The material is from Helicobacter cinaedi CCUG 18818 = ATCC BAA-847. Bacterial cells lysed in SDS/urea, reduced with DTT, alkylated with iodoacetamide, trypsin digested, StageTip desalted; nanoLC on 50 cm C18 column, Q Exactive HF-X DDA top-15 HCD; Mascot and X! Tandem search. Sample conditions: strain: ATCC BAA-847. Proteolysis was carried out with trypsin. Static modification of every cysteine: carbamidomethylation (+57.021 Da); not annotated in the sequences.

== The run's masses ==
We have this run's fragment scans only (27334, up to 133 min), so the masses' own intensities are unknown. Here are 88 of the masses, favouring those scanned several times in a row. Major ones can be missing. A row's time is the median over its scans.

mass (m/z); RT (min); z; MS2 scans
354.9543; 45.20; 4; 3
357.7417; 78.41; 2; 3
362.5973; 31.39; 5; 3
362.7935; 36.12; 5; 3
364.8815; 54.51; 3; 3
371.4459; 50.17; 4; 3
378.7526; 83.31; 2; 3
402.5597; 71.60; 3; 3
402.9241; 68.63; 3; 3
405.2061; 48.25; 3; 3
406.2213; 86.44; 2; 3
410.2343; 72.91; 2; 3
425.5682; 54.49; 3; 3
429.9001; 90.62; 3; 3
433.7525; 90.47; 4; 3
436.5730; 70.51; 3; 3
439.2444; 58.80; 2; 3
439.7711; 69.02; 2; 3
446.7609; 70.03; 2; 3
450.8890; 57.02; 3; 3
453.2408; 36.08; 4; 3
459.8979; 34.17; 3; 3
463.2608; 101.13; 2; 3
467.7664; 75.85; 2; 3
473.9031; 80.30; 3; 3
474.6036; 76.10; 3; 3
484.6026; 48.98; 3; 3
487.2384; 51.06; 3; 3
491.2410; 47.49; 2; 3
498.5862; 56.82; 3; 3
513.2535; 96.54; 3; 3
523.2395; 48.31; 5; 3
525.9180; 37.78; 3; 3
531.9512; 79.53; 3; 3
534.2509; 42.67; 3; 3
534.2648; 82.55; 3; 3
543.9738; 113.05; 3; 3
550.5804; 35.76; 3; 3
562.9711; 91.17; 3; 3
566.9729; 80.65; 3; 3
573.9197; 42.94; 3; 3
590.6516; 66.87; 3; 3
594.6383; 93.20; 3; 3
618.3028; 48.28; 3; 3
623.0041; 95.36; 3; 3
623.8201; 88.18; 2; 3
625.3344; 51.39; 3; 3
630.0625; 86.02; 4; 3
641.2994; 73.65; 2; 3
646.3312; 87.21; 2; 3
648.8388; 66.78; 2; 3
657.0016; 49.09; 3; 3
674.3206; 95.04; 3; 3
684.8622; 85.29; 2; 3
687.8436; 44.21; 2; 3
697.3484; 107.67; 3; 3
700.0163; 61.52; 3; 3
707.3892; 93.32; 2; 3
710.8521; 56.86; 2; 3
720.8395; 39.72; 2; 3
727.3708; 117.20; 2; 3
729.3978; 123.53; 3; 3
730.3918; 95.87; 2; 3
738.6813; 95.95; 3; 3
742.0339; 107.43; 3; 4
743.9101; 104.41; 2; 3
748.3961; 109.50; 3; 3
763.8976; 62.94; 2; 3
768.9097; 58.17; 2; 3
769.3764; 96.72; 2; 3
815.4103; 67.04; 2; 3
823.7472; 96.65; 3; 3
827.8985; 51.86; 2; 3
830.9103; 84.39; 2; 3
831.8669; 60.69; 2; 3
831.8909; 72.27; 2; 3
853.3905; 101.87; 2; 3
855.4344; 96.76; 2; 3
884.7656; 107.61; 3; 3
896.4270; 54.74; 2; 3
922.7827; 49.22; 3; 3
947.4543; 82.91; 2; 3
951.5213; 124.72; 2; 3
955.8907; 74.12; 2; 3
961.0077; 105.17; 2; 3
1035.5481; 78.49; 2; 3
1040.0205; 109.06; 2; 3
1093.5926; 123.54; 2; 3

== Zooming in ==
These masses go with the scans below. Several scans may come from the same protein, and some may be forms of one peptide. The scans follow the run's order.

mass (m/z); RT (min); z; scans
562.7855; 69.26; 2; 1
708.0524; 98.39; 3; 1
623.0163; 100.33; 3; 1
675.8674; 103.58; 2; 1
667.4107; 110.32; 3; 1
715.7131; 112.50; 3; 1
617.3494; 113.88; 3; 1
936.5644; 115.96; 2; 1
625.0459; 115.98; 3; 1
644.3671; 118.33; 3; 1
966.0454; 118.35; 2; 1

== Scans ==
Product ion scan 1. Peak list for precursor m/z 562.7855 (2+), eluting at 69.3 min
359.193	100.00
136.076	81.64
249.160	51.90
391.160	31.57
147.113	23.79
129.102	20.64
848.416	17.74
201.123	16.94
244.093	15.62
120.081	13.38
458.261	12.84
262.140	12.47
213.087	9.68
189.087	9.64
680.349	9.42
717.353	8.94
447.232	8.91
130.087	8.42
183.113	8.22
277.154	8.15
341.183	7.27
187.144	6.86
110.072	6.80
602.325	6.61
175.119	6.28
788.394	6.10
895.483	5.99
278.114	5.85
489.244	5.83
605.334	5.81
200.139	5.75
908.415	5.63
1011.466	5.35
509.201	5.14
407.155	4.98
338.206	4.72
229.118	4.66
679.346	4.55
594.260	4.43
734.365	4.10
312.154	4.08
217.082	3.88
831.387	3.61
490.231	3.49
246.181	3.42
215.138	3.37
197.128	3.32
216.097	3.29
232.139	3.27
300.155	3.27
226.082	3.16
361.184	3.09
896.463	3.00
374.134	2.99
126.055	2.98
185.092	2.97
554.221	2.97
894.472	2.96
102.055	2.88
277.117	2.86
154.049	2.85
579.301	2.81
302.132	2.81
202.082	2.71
Identified fragments:
147.113 y1 +K
262.140 y2 +D
359.193 y3 +P
458.261 y4 +V
605.334 y5 +F
734.365 y6 +E
848.416 y7 +N
1011.466 y8 +Y
277.154 b2 +LY
129.102 y1-H2O
130.087 y1-NH3
341.183 y3-H2O
717.353 y6-NH3
831.387 y7-NH3
249.160 a2
185.092 internal PD-CO
197.128 internal VP
213.087 internal PD
216.097 internal NE-CO
226.082 internal NE-H2O
244.093 internal NE
277.117 internal EF
278.114 internal YN
312.154 internal VPD
391.160 internal NEF
407.155 internal YNE
490.231 internal NEFV
554.221 internal YNEF
102.055 imm(E)
120.081 imm(F)
136.076 imm(Y)
Peptide call: LYNEFVPDK (almost certain)

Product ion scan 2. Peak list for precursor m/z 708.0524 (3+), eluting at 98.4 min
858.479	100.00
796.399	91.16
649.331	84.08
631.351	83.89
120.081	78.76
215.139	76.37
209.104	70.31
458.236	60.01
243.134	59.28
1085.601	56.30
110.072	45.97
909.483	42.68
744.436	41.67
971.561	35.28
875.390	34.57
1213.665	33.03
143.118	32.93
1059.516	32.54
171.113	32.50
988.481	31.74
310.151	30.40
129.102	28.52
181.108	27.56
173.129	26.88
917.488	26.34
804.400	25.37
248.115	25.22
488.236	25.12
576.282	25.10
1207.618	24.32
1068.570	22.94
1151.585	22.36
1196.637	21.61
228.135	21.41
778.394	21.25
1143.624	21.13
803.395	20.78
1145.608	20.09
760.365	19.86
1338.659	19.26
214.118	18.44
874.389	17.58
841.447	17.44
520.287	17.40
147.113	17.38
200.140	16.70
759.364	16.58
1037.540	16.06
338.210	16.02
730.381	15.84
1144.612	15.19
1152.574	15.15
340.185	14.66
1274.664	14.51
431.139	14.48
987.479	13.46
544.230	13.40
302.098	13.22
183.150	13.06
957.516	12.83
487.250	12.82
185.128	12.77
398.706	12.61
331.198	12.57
Identified fragments:
147.113 y1 +K
331.198 y3 +PS
631.351 y6 +GSR
744.436 y7 +L
858.479 y8 +N
971.561 y9 +L
1085.601 y10 +N
1213.665 y11 +Q
957.516 y17²⁺
209.104 b2 +HA
310.151 b3 +T
520.287 b5 +PI
649.331 b6 +E
796.399 b7 +F
398.706 b7²⁺
909.483 b8 +I
1037.540 b9 +Q
1151.585 b10 +N
129.102 y1-H2O
841.447 y8-NH3
1068.570 y10-NH3
1196.637 y11-NH3
778.394 b7-H2O
181.108 a2
143.118 internal LG-CO
171.113 internal LG
200.140 internal NL-CO
215.139 internal IE-CO
228.135 internal NL
243.134 internal IE
340.185 internal PIE
110.072 imm(H)
120.081 imm(F)
Peptide call: HATPIEFIQNLNLGSRPSK (almost certain)

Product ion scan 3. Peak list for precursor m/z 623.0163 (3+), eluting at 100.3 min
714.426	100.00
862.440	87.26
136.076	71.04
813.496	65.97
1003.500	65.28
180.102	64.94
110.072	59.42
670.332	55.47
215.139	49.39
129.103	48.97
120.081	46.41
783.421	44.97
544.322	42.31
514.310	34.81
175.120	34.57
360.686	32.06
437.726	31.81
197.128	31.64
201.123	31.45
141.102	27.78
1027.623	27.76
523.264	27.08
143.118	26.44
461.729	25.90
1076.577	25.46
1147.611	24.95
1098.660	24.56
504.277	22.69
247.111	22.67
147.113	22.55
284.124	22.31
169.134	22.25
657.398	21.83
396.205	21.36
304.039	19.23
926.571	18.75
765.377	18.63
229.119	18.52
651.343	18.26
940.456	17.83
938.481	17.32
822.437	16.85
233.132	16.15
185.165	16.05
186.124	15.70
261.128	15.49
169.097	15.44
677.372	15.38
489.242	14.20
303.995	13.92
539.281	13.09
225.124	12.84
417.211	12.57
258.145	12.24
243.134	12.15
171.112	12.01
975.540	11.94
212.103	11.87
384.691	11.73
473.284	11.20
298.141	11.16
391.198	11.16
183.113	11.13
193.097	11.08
Identified fragments:
175.120 y1 +R
473.284 y4 +QGL
544.322 y5 +A
657.398 y6 +I
714.426 y7 +G
813.496 y8 +V
926.571 y9 +I
1027.623 y10 +T
514.310 y10²⁺
1098.660 y11 +A
261.128 b2 +LM[+15.9949]
384.691 b6²⁺
940.456 b8 +AT
197.128 b2-CH4SO
461.729 b8-H2O²⁺
233.132 a2
110.072 imm(H)
Peptide call: LM[+15.9949]EQIHATIVGIAQGLR with an M+1 precursor (almost certain)

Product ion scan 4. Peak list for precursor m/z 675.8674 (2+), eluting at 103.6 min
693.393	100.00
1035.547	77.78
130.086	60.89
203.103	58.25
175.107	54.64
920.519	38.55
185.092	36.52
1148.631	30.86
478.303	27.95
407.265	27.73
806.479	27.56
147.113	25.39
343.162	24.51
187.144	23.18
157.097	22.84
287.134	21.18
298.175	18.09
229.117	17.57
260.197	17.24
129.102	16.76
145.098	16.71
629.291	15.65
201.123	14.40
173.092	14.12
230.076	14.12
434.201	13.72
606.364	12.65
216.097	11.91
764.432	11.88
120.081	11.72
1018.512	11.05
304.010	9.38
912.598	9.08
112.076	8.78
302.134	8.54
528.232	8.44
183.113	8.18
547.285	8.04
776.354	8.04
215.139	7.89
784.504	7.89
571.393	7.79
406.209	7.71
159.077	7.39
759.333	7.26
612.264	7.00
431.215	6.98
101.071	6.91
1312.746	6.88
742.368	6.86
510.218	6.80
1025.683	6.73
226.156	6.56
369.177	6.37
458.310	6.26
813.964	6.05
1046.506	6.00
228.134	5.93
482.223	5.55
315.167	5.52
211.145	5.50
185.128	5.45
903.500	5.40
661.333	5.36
Identified fragments:
147.113 y1 +K
260.197 y2 +L
407.265 y3 +F
478.303 y4 +A
606.364 y5 +Q
693.393 y6 +S
806.479 y7 +I
920.519 y8 +N
1035.547 y9 +D
1148.631 y10 +I
203.103 b2 +TT
431.215 b4 +ID
129.102 y1-H2O
130.086 y1-NH3
903.500 y8-NH3
1018.512 y9-NH3
185.092 b2-H2O
298.175 b3-H2O
528.232 b5-NH3
175.107 a2
183.113 internal IS-H2O
187.144 internal TI-CO
201.123 internal IS
215.139 internal TI
216.097 internal SQ
228.134 internal NI
229.117 internal ID
230.076 internal DN
287.134 internal SQA
315.167 internal NIS
343.162 internal IDN
434.201 internal SQAF
101.071 imm(Q)
120.081 imm(F)
Peptide call: TTIDNISQAFLK (almost certain)
Likely co-fragmented peptide: TAEVVSQGDDIKNVIGIIR (3+, m/z 676.38): b2 173.092, b3 302.134, y4 458.310, y5 571.393, y7 784.504, y8 912.598, y9 1025.683

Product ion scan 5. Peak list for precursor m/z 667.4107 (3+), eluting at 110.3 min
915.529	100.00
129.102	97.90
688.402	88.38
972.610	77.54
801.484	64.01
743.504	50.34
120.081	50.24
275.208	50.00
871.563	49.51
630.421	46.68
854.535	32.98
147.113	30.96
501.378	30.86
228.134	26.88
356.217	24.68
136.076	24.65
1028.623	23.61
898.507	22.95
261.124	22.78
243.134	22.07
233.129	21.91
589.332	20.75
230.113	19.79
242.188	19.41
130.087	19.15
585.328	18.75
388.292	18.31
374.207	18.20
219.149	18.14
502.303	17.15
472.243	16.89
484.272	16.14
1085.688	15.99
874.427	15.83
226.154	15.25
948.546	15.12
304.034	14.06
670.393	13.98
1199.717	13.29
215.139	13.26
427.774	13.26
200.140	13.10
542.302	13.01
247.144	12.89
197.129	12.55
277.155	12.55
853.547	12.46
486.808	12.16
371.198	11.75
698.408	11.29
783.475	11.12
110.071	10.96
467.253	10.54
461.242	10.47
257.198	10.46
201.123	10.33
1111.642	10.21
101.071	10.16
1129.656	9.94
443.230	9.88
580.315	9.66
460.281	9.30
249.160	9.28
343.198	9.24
Identified fragments:
147.113 y1 +K
275.208 y2 +K
388.292 y3 +I
501.378 y4 +L
630.421 y5 +E
743.504 y6 +I
871.563 y7 +Q
972.610 y8 +T
486.808 y8²⁺
1085.688 y9 +L
1199.717 y10 +N
226.154 b2 +KP
502.303 b4 +YL
589.332 b5 +S
688.402 b6 +V
801.484 b7 +L
915.529 b8 +N
1028.623 b9 +L
1129.656 b10 +T
129.102 y1-H2O
130.087 y1-NH3
257.198 y2-H2O
853.547 y7-H2O
854.535 y7-NH3
427.774 y7-NH3²⁺
670.393 b6-H2O
783.475 b7-H2O
898.507 b8-NH3
1111.642 b10-H2O
197.129 internal LT-H2O
200.140 internal LN-CO
201.123 internal LS
215.139 internal LT
228.134 internal LN
230.113 internal TQ
233.129 internal PY-CO
242.188 internal IK
243.134 internal IE
249.160 internal YL-CO
261.124 internal PY
277.155 internal YL
343.198 internal LTQ
356.217 internal IEL
374.207 internal PYL
461.242 internal PYLS
472.243 internal TQIE
101.071 imm(Q)
136.076 imm(Y)
Peptide call: KPYLSVLNLTQIELIKK (almost certain)

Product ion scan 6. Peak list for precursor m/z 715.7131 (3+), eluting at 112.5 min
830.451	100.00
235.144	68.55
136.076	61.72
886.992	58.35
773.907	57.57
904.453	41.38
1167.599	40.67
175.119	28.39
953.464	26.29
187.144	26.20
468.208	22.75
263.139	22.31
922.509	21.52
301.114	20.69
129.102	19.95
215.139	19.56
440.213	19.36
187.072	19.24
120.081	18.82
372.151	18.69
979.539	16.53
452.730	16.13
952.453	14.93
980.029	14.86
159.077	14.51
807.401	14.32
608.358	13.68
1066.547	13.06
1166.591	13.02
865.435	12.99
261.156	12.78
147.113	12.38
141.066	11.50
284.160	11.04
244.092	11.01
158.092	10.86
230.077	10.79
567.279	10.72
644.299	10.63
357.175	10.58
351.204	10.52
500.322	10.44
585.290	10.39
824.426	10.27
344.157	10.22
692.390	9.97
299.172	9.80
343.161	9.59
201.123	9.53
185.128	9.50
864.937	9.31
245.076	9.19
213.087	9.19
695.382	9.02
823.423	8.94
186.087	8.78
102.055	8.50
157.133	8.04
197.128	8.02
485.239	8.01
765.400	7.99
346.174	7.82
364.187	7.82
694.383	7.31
Identified fragments:
175.119 y1 +R
500.322 y8²⁺
608.358 y10²⁺ +SE
773.907 y13²⁺ +DSE
830.451 y14²⁺ +L
886.992 y15²⁺ +L
922.509 y16²⁺ +A
979.539 y17²⁺ +N
187.072 b2 +GE
301.114 b3 +N
372.151 b4 +A
485.239 b5 +L
158.092 y1-NH3
765.400 y13-NH3²⁺
468.208 b5-NH3
159.077 a2
344.157 a4
299.172 internal NAL
102.055 imm(E)
Peptide call: GENALLDSESEIRESILLR with an M+1 precursor (highly likely)

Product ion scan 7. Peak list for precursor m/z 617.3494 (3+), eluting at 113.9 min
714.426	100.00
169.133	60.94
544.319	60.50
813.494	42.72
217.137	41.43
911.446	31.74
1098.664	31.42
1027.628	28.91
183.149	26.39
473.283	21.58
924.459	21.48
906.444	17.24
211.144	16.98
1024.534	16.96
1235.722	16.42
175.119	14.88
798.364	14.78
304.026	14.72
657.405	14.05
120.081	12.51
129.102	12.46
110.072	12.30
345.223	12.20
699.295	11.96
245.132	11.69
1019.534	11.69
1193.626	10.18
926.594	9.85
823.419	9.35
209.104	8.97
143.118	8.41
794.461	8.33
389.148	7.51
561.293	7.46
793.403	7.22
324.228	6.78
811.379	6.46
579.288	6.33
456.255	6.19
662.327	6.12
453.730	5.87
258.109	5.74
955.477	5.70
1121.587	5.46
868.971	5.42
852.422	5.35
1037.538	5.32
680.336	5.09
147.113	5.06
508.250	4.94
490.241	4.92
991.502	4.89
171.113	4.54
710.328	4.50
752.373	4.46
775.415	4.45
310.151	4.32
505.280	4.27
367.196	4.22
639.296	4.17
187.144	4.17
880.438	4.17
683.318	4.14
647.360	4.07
Identified fragments:
175.119 y1 +R
345.223 y3 +GL
473.283 y4 +Q
544.319 y5 +A
657.405 y6 +I
714.426 y7 +G
813.494 y8 +V
1027.628 y10 +TI
1098.664 y11 +A
1235.722 y12 +H
868.971 y16²⁺
245.132 b2 +LM
752.373 b6
823.419 b7 +A
924.459 b8 +T
1037.538 b9 +I
1193.626 b11 +VG
456.255 y4-NH3
794.461 y15-H2O²⁺
906.444 b8-H2O
453.730 b8-H2O²⁺
1019.534 b9-H2O
217.137 a2
143.118 internal GI-CO
171.113 internal GI
209.104 internal HA
258.109 internal EQ
310.151 internal HAT
389.148 internal MEQ
508.250 internal EQIH
110.072 imm(H)
Peptide call: LMEQIHATIVGIAQGLR (almost certain)
Likely co-fragmented peptide: LPILVCNMFK (2+, m/z 617.84): y1 147.113, b2 211.144, b3 324.228, y5 699.295, y6 798.364, y7 911.446, y8 1024.534, y9 1121.587

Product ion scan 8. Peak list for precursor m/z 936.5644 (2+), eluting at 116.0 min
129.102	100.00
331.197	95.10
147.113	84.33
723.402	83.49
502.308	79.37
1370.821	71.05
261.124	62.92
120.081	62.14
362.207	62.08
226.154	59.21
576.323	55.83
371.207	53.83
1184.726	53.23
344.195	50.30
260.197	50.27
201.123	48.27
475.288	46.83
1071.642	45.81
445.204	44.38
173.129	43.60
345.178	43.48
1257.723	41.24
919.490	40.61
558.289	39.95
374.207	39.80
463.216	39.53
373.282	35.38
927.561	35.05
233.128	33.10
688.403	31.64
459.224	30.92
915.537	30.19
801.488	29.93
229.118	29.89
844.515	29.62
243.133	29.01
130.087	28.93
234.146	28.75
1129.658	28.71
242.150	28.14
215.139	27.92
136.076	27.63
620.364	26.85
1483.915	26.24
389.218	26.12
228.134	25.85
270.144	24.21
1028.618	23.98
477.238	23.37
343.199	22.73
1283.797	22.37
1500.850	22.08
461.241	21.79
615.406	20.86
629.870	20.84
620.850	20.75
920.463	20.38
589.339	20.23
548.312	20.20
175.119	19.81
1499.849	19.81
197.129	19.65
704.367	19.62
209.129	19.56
Compared with scan 5, this peptide measures about 128.10 Da lighter. Recurring here: scan 5's b4, b5, b6, b7, b8, b9, b10 and y1. Moved by the same mass: scan 5's y3 to 260.197 (y2 here), y4 to 373.282 (y3 here), y6 to 615.406 (y5 here), y8 to 844.515 (y7 here), y10 to 1071.642 (y9 here).
Identified fragments:
147.113 y1 +K
260.197 y2 +I
373.282 y3 +L
615.406 y5 +IE
844.515 y7 +TQ
1071.642 y9 +NL
1184.726 y10 +L
1283.797 y11 +V
1483.915 y13 +LS
226.154 b2 +KP
389.218 b3 +Y
502.308 b4 +L
589.339 b5 +S
688.403 b6 +V
801.488 b7 +L
915.537 b8 +N
1028.618 b9 +L
1129.658 b10 +T
1257.723 b11 +Q
1499.849 b13 +IE
129.102 y1-H2O
130.087 y1-NH3
209.129 b2-NH3
371.207 b3-H2O
620.364 b11-H2O²⁺
620.850 b11-NH3²⁺
927.561 parent-H2O²⁺
173.129 internal LS-CO
197.129 internal LT-H2O
201.123 internal LS
215.139 internal LT
228.134 internal LN
233.128 internal PY-CO
242.150 internal QI
243.133 internal IE
261.124 internal PY
343.199 internal LTQ
374.207 internal PYL
461.241 internal PYLS
136.076 imm(Y)
1500.850 b13 M+1
Peptide call: KPYLSVLNLTQIELIK (almost certain)

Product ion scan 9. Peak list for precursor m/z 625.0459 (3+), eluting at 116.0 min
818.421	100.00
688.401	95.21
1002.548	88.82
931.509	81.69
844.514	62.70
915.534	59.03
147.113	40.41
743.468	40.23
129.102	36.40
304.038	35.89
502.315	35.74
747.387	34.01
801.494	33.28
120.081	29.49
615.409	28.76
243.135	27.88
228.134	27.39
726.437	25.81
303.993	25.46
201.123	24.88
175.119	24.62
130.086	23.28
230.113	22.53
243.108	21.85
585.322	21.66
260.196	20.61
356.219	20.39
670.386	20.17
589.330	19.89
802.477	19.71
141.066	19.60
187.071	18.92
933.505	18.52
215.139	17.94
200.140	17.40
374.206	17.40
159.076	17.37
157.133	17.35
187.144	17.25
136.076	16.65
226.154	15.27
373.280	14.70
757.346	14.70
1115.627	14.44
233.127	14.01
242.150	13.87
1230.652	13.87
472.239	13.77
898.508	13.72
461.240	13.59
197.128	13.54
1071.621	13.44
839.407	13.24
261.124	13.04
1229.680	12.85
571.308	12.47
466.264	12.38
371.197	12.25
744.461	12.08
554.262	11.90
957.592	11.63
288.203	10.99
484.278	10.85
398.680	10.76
Identified fragments:
147.113 y1 +K
260.196 y2 +I
373.280 y3 +L
187.144 y3²⁺
502.315 y4 +E
615.409 y5 +I
743.468 y6 +Q
844.514 y7 +T
957.592 y8 +L
1071.621 y9 +N
226.154 b2 +KP
589.330 b5 +YLS
688.401 b6 +V
801.494 b7 +L
915.534 b8 +N
129.102 y1-H2O
130.086 y1-NH3
726.437 y6-NH3
670.386 b6-H2O
898.508 b8-NH3
356.219 internal IEL
374.206 internal PYL
461.240 internal PYLS
472.239 internal TQIE
484.278 internal QIEL
136.076 imm(Y)
Peptide call: KPYLSVLNLTQIELIK with an M+1 precursor (almost certain)

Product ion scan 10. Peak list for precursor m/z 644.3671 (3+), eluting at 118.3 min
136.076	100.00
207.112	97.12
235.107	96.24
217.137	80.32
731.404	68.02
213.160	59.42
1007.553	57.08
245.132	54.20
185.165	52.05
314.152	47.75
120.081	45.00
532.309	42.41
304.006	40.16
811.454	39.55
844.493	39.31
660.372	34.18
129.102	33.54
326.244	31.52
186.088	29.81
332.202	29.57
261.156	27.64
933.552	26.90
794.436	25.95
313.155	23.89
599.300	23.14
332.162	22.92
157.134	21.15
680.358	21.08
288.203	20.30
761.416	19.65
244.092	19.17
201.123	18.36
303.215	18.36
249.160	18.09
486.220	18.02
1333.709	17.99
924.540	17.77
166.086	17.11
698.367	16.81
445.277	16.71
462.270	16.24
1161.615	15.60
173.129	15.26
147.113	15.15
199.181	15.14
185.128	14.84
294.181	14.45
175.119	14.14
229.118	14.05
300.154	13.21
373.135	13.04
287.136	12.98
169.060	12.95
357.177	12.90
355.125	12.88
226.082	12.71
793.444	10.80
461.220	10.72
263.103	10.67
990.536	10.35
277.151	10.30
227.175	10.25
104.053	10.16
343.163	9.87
Identified fragments:
147.113 y1 +K
261.156 y2 +N
445.277 y4 +IA
532.309 y5 +S
660.372 y6 +Q
731.404 y7 +A
844.493 y8 +L
1007.553 y9 +Y
213.160 b2 +VL
326.244 b3 +I
811.454 b7
924.540 b8 +I
129.102 y1-H2O
793.444 b7-H2O
794.436 b7-NH3
185.165 a2
287.136 internal AQS
355.125 internal ENE-H2O
357.177 internal IEN
373.135 internal ENE
486.220 internal IENE
136.076 imm(Y)
Peptide call: VLIIENEIYLAQSIANK (almost certain)

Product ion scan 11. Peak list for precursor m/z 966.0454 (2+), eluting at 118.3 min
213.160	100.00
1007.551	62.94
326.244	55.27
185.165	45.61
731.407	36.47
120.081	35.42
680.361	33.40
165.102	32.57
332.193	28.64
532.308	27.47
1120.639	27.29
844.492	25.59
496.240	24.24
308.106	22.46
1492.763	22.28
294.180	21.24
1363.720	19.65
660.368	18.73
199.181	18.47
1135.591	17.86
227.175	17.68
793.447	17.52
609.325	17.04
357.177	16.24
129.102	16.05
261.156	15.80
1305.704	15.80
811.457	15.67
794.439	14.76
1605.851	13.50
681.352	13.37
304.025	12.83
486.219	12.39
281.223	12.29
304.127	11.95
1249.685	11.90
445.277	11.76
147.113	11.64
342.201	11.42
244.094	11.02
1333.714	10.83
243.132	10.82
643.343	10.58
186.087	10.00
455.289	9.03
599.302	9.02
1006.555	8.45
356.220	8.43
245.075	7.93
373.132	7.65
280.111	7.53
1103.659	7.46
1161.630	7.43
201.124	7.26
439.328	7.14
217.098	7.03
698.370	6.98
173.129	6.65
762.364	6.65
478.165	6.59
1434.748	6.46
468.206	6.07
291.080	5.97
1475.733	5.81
Same neutral mass as scan 10, in a different charge state and at about the same time. Recurring here: that scan's y1, y2, y4, y5, y6, y7, y8 and y9.
Identified fragments:
147.113 y1 +K
261.156 y2 +N
332.193 y3 +A
445.277 y4 +I
532.308 y5 +S
660.368 y6 +Q
731.407 y7 +A
844.492 y8 +L
1007.551 y9 +Y
1120.639 y10 +I
1249.685 y11 +E
1363.720 y12 +N
1492.763 y13 +E
1605.851 y14 +I
213.160 b2 +VL
326.244 b3 +I
439.328 b4 +I
811.457 b7 +ENE
129.102 y1-H2O
643.343 y6-NH3
1475.733 y13-NH3
793.447 b7-H2O
185.165 a2
173.129 internal SI-CO
186.087 internal AN
199.181 internal LI-CO
201.124 internal SI
227.175 internal LI
243.132 internal IE
244.094 internal EN
356.220 internal IIE
357.177 internal IEN
486.219 internal IENE
Peptide call: VLIIENEIYLAQSIANK (almost certain)

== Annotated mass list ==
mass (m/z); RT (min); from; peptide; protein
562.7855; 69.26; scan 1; LYNEFVPDK; ppc
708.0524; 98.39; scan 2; HATPIEFIQNLNLGSRPSK; ppc
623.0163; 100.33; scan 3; LM[+15.9949]EQIHATIVGIAQGLR with an M+1 precursor; ppc
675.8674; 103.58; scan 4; TTIDNISQAFLK; ppc
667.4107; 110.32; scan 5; KPYLSVLNLTQIELIKK; ppc
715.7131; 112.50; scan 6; GENALLDSESEIRESILLR with an M+1 precursor; ppc
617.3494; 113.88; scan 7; LMEQIHATIVGIAQGLR; ppc
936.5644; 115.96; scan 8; KPYLSVLNLTQIELIK; ppc
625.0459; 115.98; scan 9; KPYLSVLNLTQIELIK with an M+1 precursor; ppc
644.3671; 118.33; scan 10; VLIIENEIYLAQSIANK; Response regulator receiver domain protein (A0AAI8MPE8)
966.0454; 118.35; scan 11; VLIIENEIYLAQSIANK; Response regulator receiver domain protein (A0AAI8MPE8)

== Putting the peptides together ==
- Scans 1, 2, 3, 4, 5, 6, 7, 8 and 9: 7 peptides of Phosphoenolpyruvate carboxylase (ppc, A0AAI8QHA9). These scans cover residues 711-729, 785-796, 804-812, 838-873 and 886-902 of its 905 residues.